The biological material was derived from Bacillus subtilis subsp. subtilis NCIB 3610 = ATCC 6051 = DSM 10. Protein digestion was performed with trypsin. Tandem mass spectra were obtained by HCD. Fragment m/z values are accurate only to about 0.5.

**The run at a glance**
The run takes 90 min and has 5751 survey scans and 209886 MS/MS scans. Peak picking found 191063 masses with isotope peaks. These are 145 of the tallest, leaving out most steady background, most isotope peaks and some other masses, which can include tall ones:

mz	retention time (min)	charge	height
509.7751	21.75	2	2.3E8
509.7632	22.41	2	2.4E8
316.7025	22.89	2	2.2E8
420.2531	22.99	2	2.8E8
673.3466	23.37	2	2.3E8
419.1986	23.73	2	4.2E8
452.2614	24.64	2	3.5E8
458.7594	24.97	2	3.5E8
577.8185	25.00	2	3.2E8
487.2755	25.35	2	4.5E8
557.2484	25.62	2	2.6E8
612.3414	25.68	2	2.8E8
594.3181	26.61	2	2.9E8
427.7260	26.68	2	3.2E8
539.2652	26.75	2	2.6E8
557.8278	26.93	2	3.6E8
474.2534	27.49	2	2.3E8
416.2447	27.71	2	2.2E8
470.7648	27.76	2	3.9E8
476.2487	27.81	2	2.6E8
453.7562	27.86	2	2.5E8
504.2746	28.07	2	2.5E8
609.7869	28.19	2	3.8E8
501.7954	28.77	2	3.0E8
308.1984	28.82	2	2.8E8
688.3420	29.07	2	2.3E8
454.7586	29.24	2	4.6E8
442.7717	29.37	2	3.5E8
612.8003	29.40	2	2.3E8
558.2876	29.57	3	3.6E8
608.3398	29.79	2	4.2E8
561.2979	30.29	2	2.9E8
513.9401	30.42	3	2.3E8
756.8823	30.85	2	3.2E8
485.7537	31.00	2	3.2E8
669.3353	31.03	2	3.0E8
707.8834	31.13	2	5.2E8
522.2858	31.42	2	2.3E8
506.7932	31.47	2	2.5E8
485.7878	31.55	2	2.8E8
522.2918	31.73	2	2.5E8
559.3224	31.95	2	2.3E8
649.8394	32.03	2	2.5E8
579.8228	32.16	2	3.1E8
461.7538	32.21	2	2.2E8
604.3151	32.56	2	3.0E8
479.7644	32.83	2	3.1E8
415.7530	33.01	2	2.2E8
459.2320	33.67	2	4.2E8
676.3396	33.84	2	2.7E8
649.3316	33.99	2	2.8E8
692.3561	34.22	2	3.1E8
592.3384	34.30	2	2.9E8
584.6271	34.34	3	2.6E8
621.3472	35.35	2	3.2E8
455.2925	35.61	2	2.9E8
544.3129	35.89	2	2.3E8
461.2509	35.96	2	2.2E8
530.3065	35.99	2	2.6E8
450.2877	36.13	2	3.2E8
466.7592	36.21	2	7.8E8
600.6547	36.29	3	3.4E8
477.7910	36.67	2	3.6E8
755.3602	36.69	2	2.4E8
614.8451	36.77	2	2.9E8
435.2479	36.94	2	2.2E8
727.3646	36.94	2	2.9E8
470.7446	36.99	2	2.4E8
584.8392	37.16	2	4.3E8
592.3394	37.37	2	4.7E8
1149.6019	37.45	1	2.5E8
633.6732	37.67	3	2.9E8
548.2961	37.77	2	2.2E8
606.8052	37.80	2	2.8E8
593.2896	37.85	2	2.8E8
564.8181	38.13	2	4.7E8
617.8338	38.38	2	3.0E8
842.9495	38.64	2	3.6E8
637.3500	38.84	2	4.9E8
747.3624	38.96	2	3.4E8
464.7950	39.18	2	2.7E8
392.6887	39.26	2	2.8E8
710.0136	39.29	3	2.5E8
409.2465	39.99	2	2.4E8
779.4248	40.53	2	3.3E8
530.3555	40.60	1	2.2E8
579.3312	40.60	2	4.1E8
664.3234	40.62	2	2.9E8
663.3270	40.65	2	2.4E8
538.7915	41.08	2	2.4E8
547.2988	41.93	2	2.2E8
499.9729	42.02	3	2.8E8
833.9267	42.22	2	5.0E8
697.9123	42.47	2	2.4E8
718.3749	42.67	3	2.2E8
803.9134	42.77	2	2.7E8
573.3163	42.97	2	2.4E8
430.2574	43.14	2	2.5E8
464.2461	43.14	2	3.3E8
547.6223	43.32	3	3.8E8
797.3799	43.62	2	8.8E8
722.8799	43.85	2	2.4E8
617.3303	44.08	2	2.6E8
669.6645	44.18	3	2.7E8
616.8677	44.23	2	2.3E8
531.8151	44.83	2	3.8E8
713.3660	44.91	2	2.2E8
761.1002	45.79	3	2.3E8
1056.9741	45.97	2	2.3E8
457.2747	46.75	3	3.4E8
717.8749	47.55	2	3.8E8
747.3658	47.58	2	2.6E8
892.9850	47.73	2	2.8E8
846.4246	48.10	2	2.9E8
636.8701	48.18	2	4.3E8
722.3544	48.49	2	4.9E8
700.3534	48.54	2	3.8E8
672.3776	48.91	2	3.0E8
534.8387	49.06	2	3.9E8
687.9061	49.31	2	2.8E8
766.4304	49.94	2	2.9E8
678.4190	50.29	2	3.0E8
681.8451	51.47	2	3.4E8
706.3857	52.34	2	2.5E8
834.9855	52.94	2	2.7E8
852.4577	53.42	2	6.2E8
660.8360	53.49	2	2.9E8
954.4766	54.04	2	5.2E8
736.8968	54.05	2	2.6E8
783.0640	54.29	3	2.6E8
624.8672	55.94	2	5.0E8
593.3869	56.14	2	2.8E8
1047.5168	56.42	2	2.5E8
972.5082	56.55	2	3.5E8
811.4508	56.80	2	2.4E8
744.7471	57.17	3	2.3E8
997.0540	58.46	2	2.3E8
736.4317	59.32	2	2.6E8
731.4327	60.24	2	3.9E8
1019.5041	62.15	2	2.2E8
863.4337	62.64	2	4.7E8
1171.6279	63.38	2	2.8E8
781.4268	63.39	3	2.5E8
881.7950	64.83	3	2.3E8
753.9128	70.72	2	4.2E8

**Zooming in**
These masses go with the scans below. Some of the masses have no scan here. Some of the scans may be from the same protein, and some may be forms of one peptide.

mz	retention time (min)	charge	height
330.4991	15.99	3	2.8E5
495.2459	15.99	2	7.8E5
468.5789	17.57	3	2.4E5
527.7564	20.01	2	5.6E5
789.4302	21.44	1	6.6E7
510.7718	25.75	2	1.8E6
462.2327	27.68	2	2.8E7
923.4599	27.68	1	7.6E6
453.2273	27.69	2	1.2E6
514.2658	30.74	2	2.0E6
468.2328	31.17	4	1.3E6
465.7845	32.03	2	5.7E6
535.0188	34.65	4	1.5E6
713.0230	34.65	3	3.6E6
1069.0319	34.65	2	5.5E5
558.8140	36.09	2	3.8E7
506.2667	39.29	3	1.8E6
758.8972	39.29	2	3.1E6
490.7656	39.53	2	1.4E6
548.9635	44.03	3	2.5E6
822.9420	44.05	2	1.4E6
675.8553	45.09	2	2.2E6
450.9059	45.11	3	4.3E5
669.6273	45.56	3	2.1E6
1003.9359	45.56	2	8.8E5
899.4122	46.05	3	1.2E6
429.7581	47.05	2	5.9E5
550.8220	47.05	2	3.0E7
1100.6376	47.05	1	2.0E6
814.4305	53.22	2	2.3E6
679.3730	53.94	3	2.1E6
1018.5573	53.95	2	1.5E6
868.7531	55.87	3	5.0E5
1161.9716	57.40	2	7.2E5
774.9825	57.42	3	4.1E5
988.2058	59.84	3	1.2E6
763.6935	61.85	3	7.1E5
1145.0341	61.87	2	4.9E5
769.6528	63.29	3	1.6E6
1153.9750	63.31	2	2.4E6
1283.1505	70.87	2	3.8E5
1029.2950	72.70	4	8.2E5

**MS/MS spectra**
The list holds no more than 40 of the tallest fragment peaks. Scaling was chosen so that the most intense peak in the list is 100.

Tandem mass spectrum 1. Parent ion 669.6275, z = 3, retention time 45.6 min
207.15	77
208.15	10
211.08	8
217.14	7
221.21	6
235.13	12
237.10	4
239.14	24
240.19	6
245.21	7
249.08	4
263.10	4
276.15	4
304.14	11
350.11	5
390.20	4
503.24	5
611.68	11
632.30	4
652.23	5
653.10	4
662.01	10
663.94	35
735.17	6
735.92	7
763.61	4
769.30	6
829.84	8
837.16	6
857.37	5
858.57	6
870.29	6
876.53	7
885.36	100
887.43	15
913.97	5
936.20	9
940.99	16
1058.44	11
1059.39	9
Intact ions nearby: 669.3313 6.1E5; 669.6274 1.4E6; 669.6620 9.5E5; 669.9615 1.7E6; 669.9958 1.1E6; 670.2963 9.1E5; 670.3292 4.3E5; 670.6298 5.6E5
Peak labels: 276.15 [y(2)+ +EK], 390.20 [y(3)+ +N], 503.24 [y(4)+ +L], 632.30 [y(5)+ +E], 769.30 [y(6)+ +H], 870.29 [y(7)+ +T], 1058.44 [y(9)+ +GM], 611.68 [y(10)++ +Y], 662.01 [y(11)++ +T], 735.17 [y(12)++ +F], 829.84 [y(14)++ +GM], 235.13 [b(2)+ +SF], 350.11 [b(3)+ +D], 217.14 [b(2)-H2O+], 857.37 [b(15)-H2O++], 207.15 [a(2)+], 663.94 [prec-H2O+++], 1059.39 [y(9)+ 13C]
What it could be:
* SFDGMFTYGMTHELNEK [high, 99%]
Source protein: Rqc2 homolog RqcH (rqcH, O34693)

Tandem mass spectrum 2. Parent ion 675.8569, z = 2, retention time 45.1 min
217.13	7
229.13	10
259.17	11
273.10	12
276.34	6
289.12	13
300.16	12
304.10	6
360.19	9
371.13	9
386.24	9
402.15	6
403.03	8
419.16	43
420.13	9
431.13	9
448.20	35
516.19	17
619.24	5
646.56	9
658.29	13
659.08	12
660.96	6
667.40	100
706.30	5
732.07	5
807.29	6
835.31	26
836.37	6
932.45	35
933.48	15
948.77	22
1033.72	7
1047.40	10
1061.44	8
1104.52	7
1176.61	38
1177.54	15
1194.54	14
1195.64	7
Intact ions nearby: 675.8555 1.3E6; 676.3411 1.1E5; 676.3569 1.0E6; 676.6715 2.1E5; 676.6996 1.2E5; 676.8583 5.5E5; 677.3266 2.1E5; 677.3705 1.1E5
Peak labels: 403.03 [y(3)+ +LDR], 516.19 [y(4)+ +L], 932.45 [y(8)+], 1047.40 [y(9)+ +D], 1194.54 [y(10)+ +F], 304.10 [b(2)+ +RF], 419.16 [b(3)+ +D], 619.24 [b(5)+ +SL], 706.30 [b(6)+ +S], 835.31 [b(7)+ +E], 1061.44 [b(9)+ +LL], 1176.61 [b(10)+ +D], 273.10 [y(2)-NH3+], 386.24 [y(3)-NH3+], 402.15 [b(3)-NH3+], 276.34 [a(2)+], 807.29 [a(7)+], 420.13 [b(3)+ 13C], 836.37 [b(7)+ 13C], 933.48 [y(8)+ 13C], 1177.54 [b(10)+ 13C], 1195.64 [y(10)+ 13C]
What it could be:
* RFDSLSELLDR [high, 99%]
Source protein: Rqc2 homolog RqcH (rqcH, O34693)

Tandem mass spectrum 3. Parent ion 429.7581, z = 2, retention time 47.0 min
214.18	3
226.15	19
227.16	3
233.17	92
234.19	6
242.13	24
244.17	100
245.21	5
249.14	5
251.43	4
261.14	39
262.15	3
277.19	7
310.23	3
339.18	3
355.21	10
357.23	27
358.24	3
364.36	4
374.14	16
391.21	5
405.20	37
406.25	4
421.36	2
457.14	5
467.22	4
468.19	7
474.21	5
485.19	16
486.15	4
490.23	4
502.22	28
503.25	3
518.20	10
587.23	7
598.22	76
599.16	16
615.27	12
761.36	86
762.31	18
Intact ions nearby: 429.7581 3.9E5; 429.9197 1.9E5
Peak labels: 244.17 [y(2)+ +PK], 357.23 [y(3)+ +L], 598.22 [y(5)+ +LQ], 761.36 [y(6)+ +Y], 261.14 [b(2)+ +PY], 374.14 [b(3)+ +L], 502.22 [b(4)+ +Q], 615.27 [b(5)+ +L], 226.15 [y(2)-H2O+], 339.18 [y(3)-H2O+], 467.22 [y(4)-H2O+], 468.19 [y(4)-NH3+], 233.17 [a(2)+], 474.21 [a(4)+], 485.19 [y(4)+ or b(4)-NH3+], 358.24 [y(3)+ 13C], 503.25 [b(4)+ 13C], 599.16 [y(5)+ 13C], 762.31 [y(6)+ 13C]
What it could be:
* PYLQLPK [high, 99%]
Source protein: Phosphoenolpyruvate-protein phosphotransferase (ptsI, P08838)

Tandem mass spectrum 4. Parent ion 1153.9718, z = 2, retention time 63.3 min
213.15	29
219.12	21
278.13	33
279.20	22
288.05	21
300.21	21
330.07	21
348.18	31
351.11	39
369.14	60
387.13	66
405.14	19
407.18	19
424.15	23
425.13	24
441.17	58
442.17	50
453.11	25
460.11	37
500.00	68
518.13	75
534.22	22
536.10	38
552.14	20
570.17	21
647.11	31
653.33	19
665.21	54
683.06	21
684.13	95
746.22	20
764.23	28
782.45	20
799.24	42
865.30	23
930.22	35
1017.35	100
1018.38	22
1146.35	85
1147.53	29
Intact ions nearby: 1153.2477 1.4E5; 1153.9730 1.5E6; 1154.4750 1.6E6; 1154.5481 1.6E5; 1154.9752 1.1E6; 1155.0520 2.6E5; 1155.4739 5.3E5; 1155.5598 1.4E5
Peak labels: 278.13 [y(2)+ +MK], 441.17 [y(3)+ +Y], 570.17 [y(4)+ +E], 684.13 [y(5)+ +N], 799.24 [y(6)+ +D], 930.22 [y(7)+ +M], 1017.35 [y(8)+ +S], 1146.35 [y(9)+ +E], 647.11 [y(10)++ +F], 405.14 [b(4)+], 536.10 [b(5)+ +M], 683.06 [b(6)+ +F], 782.45 [b(7)+ +V], 424.15 [y(3)-NH3+], 552.14 [y(4)-H2O+], 213.15 [b(2)-H2O+], 387.13 [b(4)-H2O+], 518.13 [b(5)-H2O+], 665.21 [b(6)-H2O+], 764.23 [b(7)-H2O+], 865.30 [b(8)-H2O+], 1018.38 [y(8)+ 13C], 1147.53 [y(9)+ 13C]
What it could be:
* ETSSMFVTMFESMDNEYMK [high, 99%]
Source protein: Phosphoenolpyruvate-protein phosphotransferase (ptsI, P08838)

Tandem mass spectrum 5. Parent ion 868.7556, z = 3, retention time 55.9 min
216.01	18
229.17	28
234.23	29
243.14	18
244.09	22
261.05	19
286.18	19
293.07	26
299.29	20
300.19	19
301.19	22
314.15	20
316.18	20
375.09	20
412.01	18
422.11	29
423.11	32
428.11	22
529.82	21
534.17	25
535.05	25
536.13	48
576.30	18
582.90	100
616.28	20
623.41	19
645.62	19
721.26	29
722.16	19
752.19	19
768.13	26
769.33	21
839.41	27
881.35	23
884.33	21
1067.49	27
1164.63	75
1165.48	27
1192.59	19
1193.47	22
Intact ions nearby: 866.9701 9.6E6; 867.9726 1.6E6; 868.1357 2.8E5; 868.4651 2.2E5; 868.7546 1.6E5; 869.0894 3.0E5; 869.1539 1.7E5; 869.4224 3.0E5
Peak labels: 839.41 [y(6)+], 1067.49 [y(8)+ +PM], 534.17 [y(8)++], 1164.63 [y(9)+ +P], 582.90 [y(9)++], 884.33 [b(8)+], 721.26 [b(7)+ or b(13)++], 1165.48 [y(9)+ 13C]
What it could be:
* VHITAQAYENPSEPPMFC[+57.0215]MLLR [low, 60%]
Source protein: Rqc2 homolog RqcH (rqcH, O34693), if the peptide is right

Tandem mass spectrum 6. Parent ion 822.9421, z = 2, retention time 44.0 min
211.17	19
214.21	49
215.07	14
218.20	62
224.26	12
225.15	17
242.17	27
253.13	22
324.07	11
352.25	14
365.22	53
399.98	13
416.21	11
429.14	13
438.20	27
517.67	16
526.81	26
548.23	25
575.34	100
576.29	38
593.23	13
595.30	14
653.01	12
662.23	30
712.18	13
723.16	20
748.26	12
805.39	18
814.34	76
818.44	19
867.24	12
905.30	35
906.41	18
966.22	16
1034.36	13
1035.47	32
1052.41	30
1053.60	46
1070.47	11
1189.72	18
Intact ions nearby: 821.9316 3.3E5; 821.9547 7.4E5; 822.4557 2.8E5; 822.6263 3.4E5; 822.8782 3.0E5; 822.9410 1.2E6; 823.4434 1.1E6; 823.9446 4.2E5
Peak labels: 218.20 [y(2)+ +AK], 365.22 [y(3)+ +F], 575.34 [y(5)+ +PL], 662.23 [y(6)+ +S], 818.44 [y(8)+ +GV], 905.30 [y(9)+ +S], 1052.41 [y(10)+ +F], 1189.72 [y(11)+ +H], 595.30 [y(11)++], 653.01 [y(12)++ +D], 242.17 [b(2)+ +QI], 593.23 [b(5)+ +VDH], 1070.47 [b(10)+], 224.26 [b(2)-H2O+], 225.15 [b(2)-NH3+], 324.07 [b(3)-NH3+], 438.20 [b(4)-H2O+], 723.16 [b(6)-NH3+], 867.24 [b(8)-NH3+], 214.21 [a(2)+], 526.81 [y(10)++ or b(10)-H2O++], 814.34 [prec-H2O++], 576.29 [y(5)+ 13C], 906.41 [y(9)+ 13C]
What it could be:
* QIVDHFSGVSPLFAK [high, 99%]
Source protein: Rqc2 homolog RqcH (rqcH, O34693)

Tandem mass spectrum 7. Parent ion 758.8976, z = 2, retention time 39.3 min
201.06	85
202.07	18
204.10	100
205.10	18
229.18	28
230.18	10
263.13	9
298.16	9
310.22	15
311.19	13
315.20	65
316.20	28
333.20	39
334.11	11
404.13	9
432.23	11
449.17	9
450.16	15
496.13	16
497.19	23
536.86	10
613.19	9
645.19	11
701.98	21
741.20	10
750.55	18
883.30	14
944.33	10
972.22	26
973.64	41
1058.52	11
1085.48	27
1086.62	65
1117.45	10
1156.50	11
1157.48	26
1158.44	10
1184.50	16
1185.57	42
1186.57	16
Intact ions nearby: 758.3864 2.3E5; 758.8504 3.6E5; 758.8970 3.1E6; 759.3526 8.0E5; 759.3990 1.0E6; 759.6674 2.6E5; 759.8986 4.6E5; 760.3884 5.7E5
Peak labels: 204.10 [y(2)+ +GK], 333.20 [y(3)+ +E], 432.23 [y(4)+ +V], 536.86 [y(9)++], 229.18 [b(2)+ +DI], 1085.48 [b(9)+], 1184.50 [b(10)+ +V], 315.20 [y(3)-H2O+], 298.16 [b(3)-H2O+], 201.06 [a(2)+]
What it could be:
* DISEIREELVEGK [high, 99%]
Source protein: Rqc2 homolog RqcH (rqcH, O34693)

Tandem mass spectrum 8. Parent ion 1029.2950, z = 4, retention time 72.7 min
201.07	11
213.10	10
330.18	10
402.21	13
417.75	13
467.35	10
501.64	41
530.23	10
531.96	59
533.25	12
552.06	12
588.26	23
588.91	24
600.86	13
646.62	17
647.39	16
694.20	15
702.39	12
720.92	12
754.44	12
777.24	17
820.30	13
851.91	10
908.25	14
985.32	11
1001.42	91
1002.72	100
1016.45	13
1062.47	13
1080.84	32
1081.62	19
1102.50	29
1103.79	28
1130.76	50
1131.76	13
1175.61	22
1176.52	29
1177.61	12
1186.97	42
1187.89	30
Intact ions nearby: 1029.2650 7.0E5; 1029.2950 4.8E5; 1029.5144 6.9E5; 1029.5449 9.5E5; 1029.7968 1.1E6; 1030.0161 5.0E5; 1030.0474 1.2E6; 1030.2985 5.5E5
Peak labels: 402.21 [y(3)+ +LNR], 530.23 [y(4)+ +Q], 702.39 [y(6)+ +TA], 1001.42 [y(9)+ +PSD], 501.64 [y(9)++], 1102.50 [y(10)+ +T], 417.75 [b(8)++], 467.35 [b(9)++ +V], 1062.47 [b(10)+ +E], 531.96 [b(10)++], 1175.61 [b(11)+ +I], 588.26 [b(11)++], 851.91 [b(16)++], 908.25 [b(17)++ +I], 1016.45 [b(19)++ +SE], 1080.84 [b(20)++ +E], 720.92 [b(20)+++], 1186.97 [b(22)++ +VI], 533.25 [b(5)-H2O+]
What it could be:
* RVTGHLLGVEIPNPSMISEEVIIVAEDLTPSDTAQLNR [fairly high, 90%]
Source protein: Phosphoenolpyruvate-protein phosphotransferase (ptsI, P08838)

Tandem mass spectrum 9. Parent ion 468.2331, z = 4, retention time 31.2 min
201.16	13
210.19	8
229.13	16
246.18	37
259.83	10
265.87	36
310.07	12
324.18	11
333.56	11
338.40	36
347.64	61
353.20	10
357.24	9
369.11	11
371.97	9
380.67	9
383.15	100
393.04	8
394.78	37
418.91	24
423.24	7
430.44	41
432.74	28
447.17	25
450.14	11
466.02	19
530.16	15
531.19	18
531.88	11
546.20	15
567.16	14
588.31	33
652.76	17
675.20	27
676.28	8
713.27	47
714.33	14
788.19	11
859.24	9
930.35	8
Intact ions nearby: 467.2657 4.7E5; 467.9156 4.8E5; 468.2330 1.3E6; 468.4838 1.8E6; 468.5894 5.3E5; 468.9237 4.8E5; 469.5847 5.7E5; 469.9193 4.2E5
Peak labels: no ion series assigned
What it could be: unknown

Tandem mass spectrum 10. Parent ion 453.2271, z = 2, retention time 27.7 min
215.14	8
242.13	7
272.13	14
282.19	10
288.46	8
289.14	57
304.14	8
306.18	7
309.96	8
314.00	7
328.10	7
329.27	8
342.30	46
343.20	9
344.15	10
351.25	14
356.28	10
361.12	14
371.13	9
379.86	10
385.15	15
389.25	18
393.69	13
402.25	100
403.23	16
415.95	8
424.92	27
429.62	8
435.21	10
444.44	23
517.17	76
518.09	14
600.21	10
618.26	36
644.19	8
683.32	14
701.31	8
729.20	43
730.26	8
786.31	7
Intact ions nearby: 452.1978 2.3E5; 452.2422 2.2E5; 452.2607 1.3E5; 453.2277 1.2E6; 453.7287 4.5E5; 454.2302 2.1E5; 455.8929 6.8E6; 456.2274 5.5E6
Peak labels: 289.14 [y(3)+ +GGR], 402.25 [y(4)+ +I], 517.17 [y(5)+ +D], 618.26 [y(6)+ +T], 701.31 [y(7)+ +T[-18.0106]], 351.25 [y(7)++], 424.92 [y(8)++ +F], 389.25 [b(4)+], 215.14 [y(2)-NH3+], 272.13 [y(3)-NH3+], 683.32 [y(7)-H2O+], 342.30 [y(7)-H2O++], 371.13 [b(4)-H2O+], 361.12 [a(4)+], 444.44 [prec-H2O++], 403.23 [y(4)+ 13C], 518.09 [y(5)+ 13C]
What it could be:
* GFT[-18.0106]TDIGGR [medium, 75%]
* GFTT[-18.0106]DIGGR [very low, 15%]
Same sequence; the site is what is uncertain.
Source protein: Phosphoenolpyruvate-protein phosphotransferase (ptsI, P08838)

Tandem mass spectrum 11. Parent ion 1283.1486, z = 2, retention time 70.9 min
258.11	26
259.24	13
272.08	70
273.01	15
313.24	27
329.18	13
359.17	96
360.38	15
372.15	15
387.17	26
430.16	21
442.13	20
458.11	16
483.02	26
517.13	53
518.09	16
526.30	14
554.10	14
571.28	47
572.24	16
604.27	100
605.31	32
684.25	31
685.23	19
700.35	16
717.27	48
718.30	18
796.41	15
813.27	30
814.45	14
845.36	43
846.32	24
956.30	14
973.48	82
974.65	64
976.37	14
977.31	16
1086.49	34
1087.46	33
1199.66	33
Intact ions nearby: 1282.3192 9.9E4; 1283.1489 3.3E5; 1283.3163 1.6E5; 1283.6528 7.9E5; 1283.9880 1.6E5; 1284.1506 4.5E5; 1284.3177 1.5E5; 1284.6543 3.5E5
Peak labels: 272.08 [y(2)+ +PR], 359.17 [y(3)+ +S], 430.16 [y(4)+ +A], 517.13 [y(5)+ +S], 604.27 [y(6)+ +S], 717.27 [y(7)+ +L], 845.36 [y(8)+ +Q], 973.48 [y(9)+ +Q], 1086.49 [y(10)+ +I], 1199.66 [y(11)+ +L], 313.24 [b(3)+ +LAQ], 442.13 [b(4)+ +E], 571.28 [b(5)+ +E], 684.25 [b(6)+ +I], 813.27 [b(7)+ +E], 976.37 [b(8)+ +Y], 700.35 [y(7)-NH3+], 554.10 [b(5)-NH3+], 796.41 [b(7)-NH3+], 518.09 [y(5)+ 13C], 572.24 [b(5)+ 13C], 605.31 [y(6)+ 13C], 718.30 [y(7)+ 13C], 814.45 [b(7)+ 13C], 846.32 [y(8)+ 13C], 974.65 [y(9)+ 13C]
What it could be:
* LAQEEIEYFDQLIQQLSSASPR [high, 99%]
Source protein: Rqc2 homolog RqcH (rqcH, O34693)

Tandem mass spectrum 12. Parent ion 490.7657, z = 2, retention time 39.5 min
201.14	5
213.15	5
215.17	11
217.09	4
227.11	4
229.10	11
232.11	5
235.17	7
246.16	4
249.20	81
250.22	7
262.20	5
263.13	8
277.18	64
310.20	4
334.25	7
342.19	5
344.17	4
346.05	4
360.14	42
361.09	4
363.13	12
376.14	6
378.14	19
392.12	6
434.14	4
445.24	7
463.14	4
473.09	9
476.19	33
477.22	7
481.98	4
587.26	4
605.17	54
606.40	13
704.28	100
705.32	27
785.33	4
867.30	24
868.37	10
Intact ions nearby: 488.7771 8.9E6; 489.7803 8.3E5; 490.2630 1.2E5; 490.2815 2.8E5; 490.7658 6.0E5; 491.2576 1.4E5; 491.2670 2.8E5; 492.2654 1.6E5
Peak labels: 232.11 [y(2)+ +GR], 363.13 [y(3)+ +M], 476.19 [y(4)+ +I], 605.17 [y(5)+ +E], 704.28 [y(6)+ +V], 867.30 [y(7)+ +Y], 434.14 [y(7)++], 277.18 [b(2)+ +LY], 376.14 [b(3)+ +V], 346.05 [y(3)-NH3+], 587.26 [y(5)-H2O+], 249.20 [a(2)+], 705.32 [y(6)+ 13C], 868.37 [y(7)+ 13C]
What it could be:
* LYVEIMGR [high, 99%]
Source protein: Rqc2 homolog RqcH (rqcH, O34693)

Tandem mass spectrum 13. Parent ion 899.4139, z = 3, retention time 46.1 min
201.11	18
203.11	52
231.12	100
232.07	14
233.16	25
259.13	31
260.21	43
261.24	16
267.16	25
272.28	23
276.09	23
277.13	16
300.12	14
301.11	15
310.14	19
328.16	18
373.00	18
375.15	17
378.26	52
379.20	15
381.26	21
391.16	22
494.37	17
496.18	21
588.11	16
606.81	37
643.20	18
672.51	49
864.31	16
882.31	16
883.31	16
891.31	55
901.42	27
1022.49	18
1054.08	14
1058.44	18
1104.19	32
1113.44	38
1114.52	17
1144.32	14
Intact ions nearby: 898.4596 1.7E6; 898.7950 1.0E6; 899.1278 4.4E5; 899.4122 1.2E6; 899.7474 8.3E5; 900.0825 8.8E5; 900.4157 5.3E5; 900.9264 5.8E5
Peak labels: 310.14 [y(2)+ +YK], 381.26 [y(3)+ +A], 496.18 [y(4)+ +D], 643.20 [y(5)+ +F], 1144.32 [y(9)+], 231.12 [b(2)+ +TE], 378.26 [b(3)+ +F], 1113.44 [b(9)+], 882.31 [y(7)-H2O+], 203.11 [a(2)+], 379.20 [b(3)+ 13C], 1114.52 [b(9)+ 13C]
What it could be:
* TEFLYMGRDQLPTEDEQFDAYK [fairly high, 90%]
Source protein: Phosphoenolpyruvate-protein phosphotransferase (ptsI, P08838)

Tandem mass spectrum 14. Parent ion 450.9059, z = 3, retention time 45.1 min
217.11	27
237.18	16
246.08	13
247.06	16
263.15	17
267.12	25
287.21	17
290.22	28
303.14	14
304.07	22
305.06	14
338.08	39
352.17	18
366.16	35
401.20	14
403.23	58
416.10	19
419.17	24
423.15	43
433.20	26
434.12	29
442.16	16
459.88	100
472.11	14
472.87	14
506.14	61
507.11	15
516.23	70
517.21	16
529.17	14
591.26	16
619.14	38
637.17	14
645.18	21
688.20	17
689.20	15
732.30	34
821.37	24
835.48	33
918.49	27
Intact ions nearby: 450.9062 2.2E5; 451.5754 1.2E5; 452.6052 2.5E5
The same neutral mass as scan 2, in a different charge state and at about the same time. Shared peaks include that scan's b(2)+, b(3)+, b(5)+, b(7)+, y(3)+ and y(4)+.
Peak labels: 290.22 [y(2)+ +DR], 403.23 [y(3)+ +L], 516.23 [y(4)+ +L], 645.18 [y(5)+ +E], 732.30 [y(6)+ +S], 423.15 [y(7)++ +L], 304.07 [b(2)+ +RF], 419.17 [b(3)+ +D], 506.14 [b(4)+ +S], 619.14 [b(5)+ +L], 835.48 [b(7)+ +SE], 401.20 [b(3)-H2O+], 507.11 [b(4)+ 13C], 517.21 [y(4)+ 13C]
What it could be:
* RFDSLSELLDR [high, 99%]
Source protein: Rqc2 homolog RqcH (rqcH, O34693)

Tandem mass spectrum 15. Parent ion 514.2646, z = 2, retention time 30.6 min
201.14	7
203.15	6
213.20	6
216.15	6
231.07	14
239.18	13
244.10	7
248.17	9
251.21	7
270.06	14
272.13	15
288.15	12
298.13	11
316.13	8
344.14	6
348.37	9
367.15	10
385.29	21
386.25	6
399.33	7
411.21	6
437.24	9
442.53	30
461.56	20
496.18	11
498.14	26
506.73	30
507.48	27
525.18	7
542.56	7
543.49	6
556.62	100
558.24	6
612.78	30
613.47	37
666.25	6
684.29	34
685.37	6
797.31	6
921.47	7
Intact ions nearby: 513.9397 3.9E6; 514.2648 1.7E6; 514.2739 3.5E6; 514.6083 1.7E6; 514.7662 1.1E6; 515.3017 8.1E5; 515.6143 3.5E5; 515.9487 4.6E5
Peak labels: 248.17 [y(2)+ +TK], 385.29 [y(3)+ +H], 498.14 [y(4)+ +L], 684.29 [y(5)+ +W], 797.31 [y(6)+ +I], 399.33 [y(6)++], 231.07 [b(2)+ +DD], 344.14 [b(3)+ +I], 367.15 [y(3)-H2O+], 666.25 [y(5)-H2O+], 213.20 [b(2)-H2O+], 203.15 [a(2)+], 316.13 [a(3)+], 386.25 [y(3)+ 13C], 685.37 [y(5)+ 13C]
What it could be:
* DDIWLHTK [high, 99%]
Source protein: Rqc2 homolog RqcH (rqcH, O34693)

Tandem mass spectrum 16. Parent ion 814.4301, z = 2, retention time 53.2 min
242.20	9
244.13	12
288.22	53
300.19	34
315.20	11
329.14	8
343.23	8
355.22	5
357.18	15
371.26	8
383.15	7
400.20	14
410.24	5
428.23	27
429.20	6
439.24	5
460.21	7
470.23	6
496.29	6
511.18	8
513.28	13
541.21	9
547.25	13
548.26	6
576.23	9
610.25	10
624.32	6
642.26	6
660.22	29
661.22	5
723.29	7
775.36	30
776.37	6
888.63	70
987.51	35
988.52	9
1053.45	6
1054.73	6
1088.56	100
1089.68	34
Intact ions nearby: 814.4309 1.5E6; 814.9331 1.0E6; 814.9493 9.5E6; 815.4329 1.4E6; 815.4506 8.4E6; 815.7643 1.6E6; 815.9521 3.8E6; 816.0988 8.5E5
Peak labels: 439.24 [b(4)+], 576.23 [b(5)+ +H], 723.29 [b(6)+ +F], 1053.45 [b(10)+], 460.21 [y(4)-H2O+]
What it could be:
* [-17.0265]-QIVDHFSGVSPLFAK [fairly high, 90%]
Source protein: Rqc2 homolog RqcH (rqcH, O34693)

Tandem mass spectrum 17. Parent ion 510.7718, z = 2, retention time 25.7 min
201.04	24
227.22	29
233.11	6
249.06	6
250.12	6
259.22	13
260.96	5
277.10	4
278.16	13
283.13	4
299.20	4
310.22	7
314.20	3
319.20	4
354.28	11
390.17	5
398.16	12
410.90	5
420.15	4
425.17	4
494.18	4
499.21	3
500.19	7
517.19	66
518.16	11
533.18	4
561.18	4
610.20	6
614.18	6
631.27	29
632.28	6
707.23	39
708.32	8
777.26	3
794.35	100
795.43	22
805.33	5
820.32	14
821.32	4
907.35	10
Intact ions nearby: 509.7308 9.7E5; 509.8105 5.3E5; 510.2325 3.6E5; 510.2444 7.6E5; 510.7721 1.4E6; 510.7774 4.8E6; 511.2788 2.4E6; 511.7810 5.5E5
Peak labels: 310.22 [y(2)+ +YK], 425.17 [y(3)+ +D], 277.10 [y(4)++ +Q], 610.20 [y(5)+ +G], 707.23 [y(6)+ +P], 354.28 [y(6)++], 820.32 [y(7)+ +L], 201.04 [b(2)+ +TV], 314.20 [b(3)+ +L], 708.32 [y(6)+ 13C], 821.32 [y(7)+ 13C]
What it could be:
* TVLPGQDYK [high, 99%]
Source protein: Rqc2 homolog RqcH (rqcH, O34693)

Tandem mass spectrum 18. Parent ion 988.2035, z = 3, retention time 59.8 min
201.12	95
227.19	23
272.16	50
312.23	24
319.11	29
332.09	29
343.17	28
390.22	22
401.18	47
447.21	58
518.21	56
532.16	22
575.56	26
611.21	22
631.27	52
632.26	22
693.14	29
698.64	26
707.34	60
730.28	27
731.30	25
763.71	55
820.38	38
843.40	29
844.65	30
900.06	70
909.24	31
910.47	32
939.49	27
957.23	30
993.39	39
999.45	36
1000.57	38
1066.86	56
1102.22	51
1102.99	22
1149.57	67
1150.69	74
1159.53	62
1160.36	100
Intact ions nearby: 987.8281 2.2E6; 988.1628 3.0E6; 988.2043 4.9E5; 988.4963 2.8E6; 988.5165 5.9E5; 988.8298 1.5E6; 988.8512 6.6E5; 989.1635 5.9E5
Peak labels: no ion series assigned
What it could be: unknown

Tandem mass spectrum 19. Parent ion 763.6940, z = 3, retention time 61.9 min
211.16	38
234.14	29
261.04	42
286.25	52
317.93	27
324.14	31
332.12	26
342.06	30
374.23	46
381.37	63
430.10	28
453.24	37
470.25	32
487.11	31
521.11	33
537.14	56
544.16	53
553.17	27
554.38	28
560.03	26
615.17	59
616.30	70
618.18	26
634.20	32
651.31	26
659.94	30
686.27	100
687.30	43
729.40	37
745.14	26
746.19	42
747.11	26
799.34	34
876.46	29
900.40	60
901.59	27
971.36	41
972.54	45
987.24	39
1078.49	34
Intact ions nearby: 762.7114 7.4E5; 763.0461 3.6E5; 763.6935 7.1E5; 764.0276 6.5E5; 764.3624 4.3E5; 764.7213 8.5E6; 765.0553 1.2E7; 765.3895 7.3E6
Peak labels: 234.14 [y(2)+ +SK], 544.16 [y(4)+ +YF], 615.17 [y(5)+ +A], 686.27 [y(6)+ +A], 799.34 [y(7)+ +I], 900.40 [y(8)+ +T], 971.36 [y(9)+ +A], 987.24 [b(9)+], 560.03 [b(10)++ +M], 659.94 [b(12)++ +EA], 746.19 [b(14)++ +AT], 687.30 [y(6)+ 13C], 901.59 [y(8)+ 13C]
What it could be:
* SSEPDEQTIMEAATIAAYFSK [fairly high, 90%]
Source protein: Rqc2 homolog RqcH (rqcH, O34693)

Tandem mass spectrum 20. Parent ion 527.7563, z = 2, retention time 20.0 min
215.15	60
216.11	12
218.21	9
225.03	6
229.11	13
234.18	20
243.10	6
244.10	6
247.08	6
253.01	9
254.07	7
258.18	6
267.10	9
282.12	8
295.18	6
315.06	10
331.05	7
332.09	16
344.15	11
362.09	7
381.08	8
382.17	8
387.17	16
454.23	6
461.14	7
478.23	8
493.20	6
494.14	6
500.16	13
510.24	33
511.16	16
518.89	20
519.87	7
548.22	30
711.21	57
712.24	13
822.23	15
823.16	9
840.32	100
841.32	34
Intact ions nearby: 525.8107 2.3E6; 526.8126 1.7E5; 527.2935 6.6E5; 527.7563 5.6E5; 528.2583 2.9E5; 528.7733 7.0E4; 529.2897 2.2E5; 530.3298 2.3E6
Peak labels: 218.21 [y(2)+ +AK], 332.09 [y(3)+ +N], 461.14 [y(4)+ +E], 548.22 [y(5)+ +S], 711.21 [y(6)+ +Y], 840.32 [y(7)+ +E], 215.15 [b(2)+ +TL], 344.15 [b(3)+ +E], 315.06 [y(3)-NH3+], 822.23 [y(7)-H2O+], 518.89 [prec-H2O++], 712.24 [y(6)+ 13C], 823.16 [y(7)-H2O+ 13C], 841.32 [y(7)+ 13C]
What it could be:
* TLEYSENAK [high, 99%]
Source protein: Rqc2 homolog RqcH (rqcH, O34693)

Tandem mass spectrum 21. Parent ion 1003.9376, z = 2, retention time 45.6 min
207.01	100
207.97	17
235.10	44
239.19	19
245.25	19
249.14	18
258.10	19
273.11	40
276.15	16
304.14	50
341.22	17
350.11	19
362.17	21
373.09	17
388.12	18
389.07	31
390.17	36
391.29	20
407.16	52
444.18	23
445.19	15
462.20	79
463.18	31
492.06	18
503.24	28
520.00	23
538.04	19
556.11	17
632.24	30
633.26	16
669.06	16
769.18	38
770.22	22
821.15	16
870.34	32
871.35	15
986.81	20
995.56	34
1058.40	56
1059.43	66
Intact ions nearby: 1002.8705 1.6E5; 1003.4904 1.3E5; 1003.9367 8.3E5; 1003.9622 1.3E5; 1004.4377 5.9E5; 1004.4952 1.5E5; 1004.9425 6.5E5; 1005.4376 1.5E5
The same neutral mass as scan 1, in a different charge state and at about the same time. Recurring here: scan 1's b(3)+, y(2)+, y(3)+, y(4)+, y(5)+, y(6)+, y(7)+ and y(9)+.
Peak labels: 276.15 [y(2)+ +EK], 390.17 [y(3)+ +N], 503.24 [y(4)+ +L], 632.24 [y(5)+ +E], 769.18 [y(6)+ +H], 870.34 [y(7)+ +T], 1058.40 [y(9)+ +GM], 235.10 [b(2)+ +SF], 350.11 [b(3)+ +D], 407.16 [b(4)+ +G], 538.04 [b(5)+ +M], 258.10 [y(2)-H2O+], 373.09 [y(3)-NH3+], 389.07 [b(4)-H2O+], 207.01 [a(2)+], 770.22 [y(6)+ 13C], 871.35 [y(7)+ 13C]
What it could be:
* SFDGMFTYGMTHELNEK [high, 99%]
Source protein: Rqc2 homolog RqcH (rqcH, O34693)

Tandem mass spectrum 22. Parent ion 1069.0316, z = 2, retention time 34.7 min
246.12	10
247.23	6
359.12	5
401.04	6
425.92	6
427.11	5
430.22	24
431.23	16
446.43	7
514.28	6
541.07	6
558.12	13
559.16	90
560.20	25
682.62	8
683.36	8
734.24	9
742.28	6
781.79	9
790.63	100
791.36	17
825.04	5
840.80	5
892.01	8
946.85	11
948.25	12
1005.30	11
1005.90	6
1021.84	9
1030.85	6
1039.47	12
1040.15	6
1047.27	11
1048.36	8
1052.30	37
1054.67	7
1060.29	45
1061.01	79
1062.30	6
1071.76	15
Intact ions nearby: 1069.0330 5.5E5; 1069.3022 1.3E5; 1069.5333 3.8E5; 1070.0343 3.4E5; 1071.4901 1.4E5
Peak labels: 246.12 [y(2)+ +AR], 359.12 [y(3)+ +I], 430.22 [y(4)+ +A], 559.16 [y(5)+ +E], 682.62 [y(12)++], 790.63 [y(14)++ +SE], 948.25 [y(17)++ +ISD], 1005.30 [y(18)++ +N], 558.12 [b(5)+], 1060.29 [prec-H2O++], 1061.01 [prec-NH3++], 560.20 [y(5)+ 13C]
What it could be:
* KNISDSEAEVSRFDEAIAR [fairly high, 90%]
Source protein: Phosphoenolpyruvate-protein phosphotransferase (ptsI, P08838)

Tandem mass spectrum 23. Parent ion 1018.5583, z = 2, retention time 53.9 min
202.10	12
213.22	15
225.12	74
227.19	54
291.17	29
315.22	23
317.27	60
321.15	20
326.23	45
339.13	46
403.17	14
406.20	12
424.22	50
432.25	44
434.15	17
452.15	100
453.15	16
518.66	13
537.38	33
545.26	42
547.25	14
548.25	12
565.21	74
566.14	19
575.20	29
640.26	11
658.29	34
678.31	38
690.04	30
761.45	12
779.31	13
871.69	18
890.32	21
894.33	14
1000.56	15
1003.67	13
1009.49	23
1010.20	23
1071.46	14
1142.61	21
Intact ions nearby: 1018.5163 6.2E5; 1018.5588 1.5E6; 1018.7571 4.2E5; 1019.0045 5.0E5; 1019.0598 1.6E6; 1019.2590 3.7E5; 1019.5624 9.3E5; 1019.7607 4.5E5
Peak labels: 317.27 [y(3)+ +GLK], 432.25 [y(4)+ +D], 545.26 [y(5)+ +I], 658.29 [y(6)+ +I], 871.69 [y(8)+ +NV], 1000.56 [y(9)+ +E], 1071.46 [y(10)+ +A], 1142.61 [y(11)+ +A], 225.12 [b(2)+ +HS], 339.13 [b(3)+ +N], 452.15 [b(4)+ +I], 565.21 [b(5)+ +I], 678.31 [b(6)+ +L], 779.31 [b(7)+ +T], 894.33 [b(8)+ +D], 690.04 [b(13)++], 321.15 [b(3)-H2O+], 434.15 [b(4)-H2O+], 547.25 [b(5)-H2O+], 761.45 [b(7)-H2O+], 424.22 [a(4)+], 640.26 [b(12)++ or y(6)-H2O+], 1009.49 [prec-H2O++], 453.15 [b(4)+ 13C], 566.14 [b(5)+ 13C]
What it could be:
* HSNIILTDAAENVIIDGLK [high, 99%]
Source protein: Rqc2 homolog RqcH (rqcH, O34693)

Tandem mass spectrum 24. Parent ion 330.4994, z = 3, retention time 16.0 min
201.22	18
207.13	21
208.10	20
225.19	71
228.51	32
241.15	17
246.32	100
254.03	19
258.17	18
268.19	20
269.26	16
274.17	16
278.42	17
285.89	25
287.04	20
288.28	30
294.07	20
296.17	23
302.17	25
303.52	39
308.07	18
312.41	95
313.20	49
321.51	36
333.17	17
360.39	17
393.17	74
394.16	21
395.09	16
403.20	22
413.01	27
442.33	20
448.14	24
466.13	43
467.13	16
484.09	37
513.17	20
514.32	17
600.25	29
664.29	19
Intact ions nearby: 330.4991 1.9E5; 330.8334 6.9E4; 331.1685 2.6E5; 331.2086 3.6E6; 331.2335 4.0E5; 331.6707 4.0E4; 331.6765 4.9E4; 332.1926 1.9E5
Peak labels: 246.32 [y(2)+ +AR], 393.17 [y(3)+ +M[+15.9949]], 664.29 [y(6)+ +SAI], 413.01 [b(4)+], 207.13 [b(4)++], 484.09 [b(5)+ +A], 308.07 [b(3)-H2O+], 394.16 [y(3)+ 13C]
What it could be:
* TSHSAIM[+15.9949]AR [high, 99%]
Source protein: Phosphoenolpyruvate-protein phosphotransferase (ptsI, P08838)

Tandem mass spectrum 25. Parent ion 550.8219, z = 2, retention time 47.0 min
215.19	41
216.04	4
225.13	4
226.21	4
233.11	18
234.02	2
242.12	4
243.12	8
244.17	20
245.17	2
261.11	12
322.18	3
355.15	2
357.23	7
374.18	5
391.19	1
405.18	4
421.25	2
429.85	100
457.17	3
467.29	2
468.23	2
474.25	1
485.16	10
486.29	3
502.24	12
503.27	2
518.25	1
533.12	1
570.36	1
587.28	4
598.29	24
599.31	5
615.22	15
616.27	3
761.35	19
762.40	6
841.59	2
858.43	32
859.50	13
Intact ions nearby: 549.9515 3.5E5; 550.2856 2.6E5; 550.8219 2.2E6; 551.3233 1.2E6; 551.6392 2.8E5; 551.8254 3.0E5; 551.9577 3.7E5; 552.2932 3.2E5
Compared with scan 3, this peptide measures about 242.13 Da heavier. The two peak together, so the shorter may have broken off the longer in the ion source. The peaks in common include scan 3's y(2)+, y(3)+, y(5)+ and y(6)+. Shifted by that mass: scan 3's b(3)+ to 616.27 (b(5)+ here).
Peak labels: 244.17 [y(2)+ +PK], 357.23 [y(3)+ +L], 598.29 [y(5)+ +LQ], 761.35 [y(6)+ +Y], 858.43 [y(7)+ +P], 429.85 [y(7)++], 243.12 [b(2)+ +EL], 616.27 [b(5)+ +PYL], 225.13 [b(2)-H2O+], 322.18 [b(3)-H2O+], 215.19 [a(2)+], 485.16 [y(4)+ or b(4)-H2O+], 599.31 [y(5)+ 13C], 762.40 [y(6)+ 13C], 859.50 [y(7)+ 13C]
What it could be:
* ELPYLQLPK [high, 99%]
Source protein: Phosphoenolpyruvate-protein phosphotransferase (ptsI, P08838)

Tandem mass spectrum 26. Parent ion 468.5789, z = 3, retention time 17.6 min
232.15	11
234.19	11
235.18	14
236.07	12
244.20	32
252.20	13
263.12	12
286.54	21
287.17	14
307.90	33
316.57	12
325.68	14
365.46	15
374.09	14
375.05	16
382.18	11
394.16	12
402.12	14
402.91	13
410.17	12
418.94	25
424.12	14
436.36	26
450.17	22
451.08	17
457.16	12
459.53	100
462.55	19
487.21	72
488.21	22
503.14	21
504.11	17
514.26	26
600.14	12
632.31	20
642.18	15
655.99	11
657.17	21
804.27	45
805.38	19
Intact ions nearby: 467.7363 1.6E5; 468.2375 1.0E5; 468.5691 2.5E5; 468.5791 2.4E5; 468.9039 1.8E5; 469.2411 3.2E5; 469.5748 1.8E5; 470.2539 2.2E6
Peak labels: 402.12 [y(3)+ +VRK], 503.14 [y(4)+ +T], 252.20 [y(4)++], 632.31 [y(5)+ +E], 374.09 [y(6)++ +D], 804.27 [y(7)+ +G], 459.53 [y(8)++ +I], 487.21 [b(4)+], 600.14 [b(5)+ +I], 657.17 [b(6)+ +G], 244.20 [b(4)++ or b(2)+], 462.55 [prec-H2O+++], 488.21 [b(4)+ 13C], 805.38 [y(7)+ 13C]
What it could be:
* SRNEIGDETVRK [high, 99%]
Source protein: Rqc2 homolog RqcH (rqcH, O34693)

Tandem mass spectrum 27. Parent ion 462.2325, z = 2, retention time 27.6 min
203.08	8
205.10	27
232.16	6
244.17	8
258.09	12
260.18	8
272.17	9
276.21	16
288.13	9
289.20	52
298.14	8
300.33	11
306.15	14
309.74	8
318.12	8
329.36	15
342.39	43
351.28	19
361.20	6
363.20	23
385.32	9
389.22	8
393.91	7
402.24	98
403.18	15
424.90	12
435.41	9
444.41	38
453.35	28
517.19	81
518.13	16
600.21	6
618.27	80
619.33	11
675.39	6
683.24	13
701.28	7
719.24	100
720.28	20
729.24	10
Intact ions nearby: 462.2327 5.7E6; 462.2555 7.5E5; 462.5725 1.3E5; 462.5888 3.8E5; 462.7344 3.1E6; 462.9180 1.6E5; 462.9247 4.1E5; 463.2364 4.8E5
Peak labels: 232.16 [y(2)+ +GR], 289.20 [y(3)+ +G], 402.24 [y(4)+ +I], 517.19 [y(5)+ +D], 618.27 [y(6)+ +T], 309.74 [y(6)++], 719.24 [y(7)+ +T], 205.10 [b(2)+ +GF], 306.15 [b(3)+ +T], 272.17 [y(3)-NH3+], 600.21 [y(6)-H2O+], 701.28 [y(7)-H2O+], 288.13 [b(3)-H2O+], 389.22 [b(4)-H2O+], 453.35 [prec-H2O++], 403.18 [y(4)+ 13C], 518.13 [y(5)+ 13C], 619.33 [y(6)+ 13C], 720.28 [y(7)+ 13C]
What it could be:
* GFTTDIGGR [high, 99%]
Source protein: Phosphoenolpyruvate-protein phosphotransferase (ptsI, P08838)

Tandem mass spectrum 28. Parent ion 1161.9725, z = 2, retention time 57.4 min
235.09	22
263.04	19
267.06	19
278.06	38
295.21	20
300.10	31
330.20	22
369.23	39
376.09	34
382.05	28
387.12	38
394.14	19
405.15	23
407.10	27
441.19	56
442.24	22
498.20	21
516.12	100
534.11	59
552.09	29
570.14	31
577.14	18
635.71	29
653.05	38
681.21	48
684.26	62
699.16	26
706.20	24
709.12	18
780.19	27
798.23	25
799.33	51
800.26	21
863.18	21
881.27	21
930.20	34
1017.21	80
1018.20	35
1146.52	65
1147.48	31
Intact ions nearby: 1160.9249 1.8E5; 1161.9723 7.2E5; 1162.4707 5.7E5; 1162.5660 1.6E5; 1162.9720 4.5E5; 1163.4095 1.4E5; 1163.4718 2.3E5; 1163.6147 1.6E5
Compared with scan 4, the neutral mass is about 16.00 Da heavier. Recurring here: scan 4's y(2)+, y(3)+, y(4)+, y(5)+, y(6)+, y(7)+, y(8)+ and y(9)+. Moved by the same mass: scan 4's b(5)+ to 552.09, b(6)+ to 699.16, b(7)+ to 798.23.
Peak labels: 278.06 [y(2)+ +MK], 441.19 [y(3)+ +Y], 570.14 [y(4)+ +E], 684.26 [y(5)+ +N], 799.33 [y(6)+ +D], 930.20 [y(7)+ +M], 1017.21 [y(8)+ +S], 1146.52 [y(9)+ +E], 405.15 [b(4)+], 552.09 [b(5)+ +M[+15.9949]], 699.16 [b(6)+ +F], 798.23 [b(7)+ +V], 300.10 [b(3)-H2O+], 387.12 [b(4)-H2O+], 534.11 [b(5)-H2O+], 681.21 [b(6)-H2O+], 780.19 [b(7)-H2O+], 881.27 [b(8)-H2O+], 442.24 [y(3)+ 13C], 800.26 [y(6)+ 13C], 1018.20 [y(8)+ 13C], 1147.48 [y(9)+ 13C]
What it could be:
* ETSSM[+15.9949]FVTMFESMDNEYMK [high, 99%]
Source protein: Phosphoenolpyruvate-protein phosphotransferase (ptsI, P08838)

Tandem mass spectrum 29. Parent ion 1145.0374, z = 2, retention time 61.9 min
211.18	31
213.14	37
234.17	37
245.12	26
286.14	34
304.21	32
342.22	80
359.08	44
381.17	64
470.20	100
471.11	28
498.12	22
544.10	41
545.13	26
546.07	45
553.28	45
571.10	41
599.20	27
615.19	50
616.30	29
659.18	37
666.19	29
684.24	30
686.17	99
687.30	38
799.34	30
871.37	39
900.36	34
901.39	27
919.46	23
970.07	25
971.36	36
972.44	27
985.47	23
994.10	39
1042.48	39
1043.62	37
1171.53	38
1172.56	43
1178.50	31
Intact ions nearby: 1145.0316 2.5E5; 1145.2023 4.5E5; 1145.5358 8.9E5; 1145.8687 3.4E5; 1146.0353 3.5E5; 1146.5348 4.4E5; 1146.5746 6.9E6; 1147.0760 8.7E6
Same neutral mass as scan 19, at another charge and at about the same time. Shared peaks include that scan's y(2)+, y(4)+, y(5)+, y(6)+, y(7)+, y(8)+ and y(9)+.
Peak labels: 234.17 [y(2)+ +SK], 381.17 [y(3)+ +F], 544.10 [y(4)+ +Y], 615.19 [y(5)+ +A], 686.17 [y(6)+ +A], 799.34 [y(7)+ +I], 900.36 [y(8)+ +T], 971.36 [y(9)+ +A], 1042.48 [y(10)+ +A], 1171.53 [y(11)+ +E], 304.21 [b(3)+ +SSE], 286.14 [b(3)-H2O+], 498.12 [b(5)-H2O+], 970.07 [b(9)-NH3+], 687.30 [y(6)+ 13C], 972.44 [y(9)+ 13C]
What it could be:
* SSEPDEQTIMEAATIAAYFSK [high, 99%]
Source protein: Rqc2 homolog RqcH (rqcH, O34693)

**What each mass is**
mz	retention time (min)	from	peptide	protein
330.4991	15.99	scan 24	TSHSAIM[+15.9949]AR	ptsI
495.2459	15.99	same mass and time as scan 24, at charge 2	TSHSAIM[+15.9949]AR	ptsI
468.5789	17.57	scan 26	SRNEIGDETVRK	rqcH
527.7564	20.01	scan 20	TLEYSENAK	rqcH
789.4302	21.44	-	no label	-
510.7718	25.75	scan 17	TVLPGQDYK	rqcH
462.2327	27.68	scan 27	GFTTDIGGR	ptsI
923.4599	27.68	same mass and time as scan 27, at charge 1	GFTTDIGGR	ptsI
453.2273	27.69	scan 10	GFT[-18.0106]TDIGGR (site uncertain)	ptsI
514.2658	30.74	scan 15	DDIWLHTK	rqcH
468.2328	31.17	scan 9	no label	-
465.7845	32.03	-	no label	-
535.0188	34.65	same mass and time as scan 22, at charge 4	KNISDSEAEVSRFDEAIAR	ptsI
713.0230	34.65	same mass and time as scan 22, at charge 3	KNISDSEAEVSRFDEAIAR	ptsI
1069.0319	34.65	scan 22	KNISDSEAEVSRFDEAIAR	ptsI
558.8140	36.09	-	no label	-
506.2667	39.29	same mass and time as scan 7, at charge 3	DISEIREELVEGK	rqcH
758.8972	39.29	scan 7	DISEIREELVEGK	rqcH
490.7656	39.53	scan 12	LYVEIMGR	rqcH
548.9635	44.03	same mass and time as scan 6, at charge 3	QIVDHFSGVSPLFAK	rqcH
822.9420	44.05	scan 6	QIVDHFSGVSPLFAK	rqcH
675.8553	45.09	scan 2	RFDSLSELLDR	rqcH
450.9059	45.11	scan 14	RFDSLSELLDR	rqcH
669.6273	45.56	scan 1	SFDGMFTYGMTHELNEK	rqcH
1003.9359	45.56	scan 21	SFDGMFTYGMTHELNEK	rqcH
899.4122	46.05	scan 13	TEFLYMGRDQLPTEDEQFDAYK	ptsI
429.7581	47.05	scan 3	PYLQLPK	ptsI
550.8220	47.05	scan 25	ELPYLQLPK	ptsI
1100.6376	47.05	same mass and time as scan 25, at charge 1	ELPYLQLPK	ptsI
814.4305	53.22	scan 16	[-17.0265]-QIVDHFSGVSPLFAK	rqcH
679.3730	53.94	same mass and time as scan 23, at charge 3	HSNIILTDAAENVIIDGLK	rqcH
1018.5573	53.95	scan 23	HSNIILTDAAENVIIDGLK	rqcH
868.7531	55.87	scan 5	VHITAQAYENPSEPPMFC[+57.0215]MLLR (uncertain)	rqcH, if the peptide is right
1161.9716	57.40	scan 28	ETSSM[+15.9949]FVTMFESMDNEYMK	ptsI
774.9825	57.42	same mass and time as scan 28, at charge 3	ETSSM[+15.9949]FVTMFESMDNEYMK	ptsI
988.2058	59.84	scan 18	no label	-
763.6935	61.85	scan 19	SSEPDEQTIMEAATIAAYFSK	rqcH
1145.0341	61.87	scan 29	SSEPDEQTIMEAATIAAYFSK	rqcH
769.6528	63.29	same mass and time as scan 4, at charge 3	ETSSMFVTMFESMDNEYMK	ptsI
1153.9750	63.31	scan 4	ETSSMFVTMFESMDNEYMK	ptsI
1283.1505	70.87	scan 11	LAQEEIEYFDQLIQQLSSASPR	rqcH
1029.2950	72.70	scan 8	RVTGHLLGVEIPNPSMISEEVIIVAEDLTPSDTAQLNR	ptsI

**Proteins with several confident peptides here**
- Scans 1, 2, 6, 7, 11, 12, 14, 15, 16, 17, 19, 20, 21, 23, 26 and 29: 12 peptides of Rqc2 homolog RqcH (rqcH, O34693). These scans cover residues 2-18, 106-144, 155-163, 195-209, 266-276, 315-323, 396-430, 481-488 and 499-519 of its 570 residues. Scan 5 may belong here too.
- Scans 3, 4, 8, 10, 13, 22, 24, 25, 27 and 28: 8 peptides of Phosphoenolpyruvate-protein phosphotransferase (ptsI, P08838). These scans cover residues 31-49, 106-124, 136-173, 178-195, 297-318 and 341-349 of its 570 residues.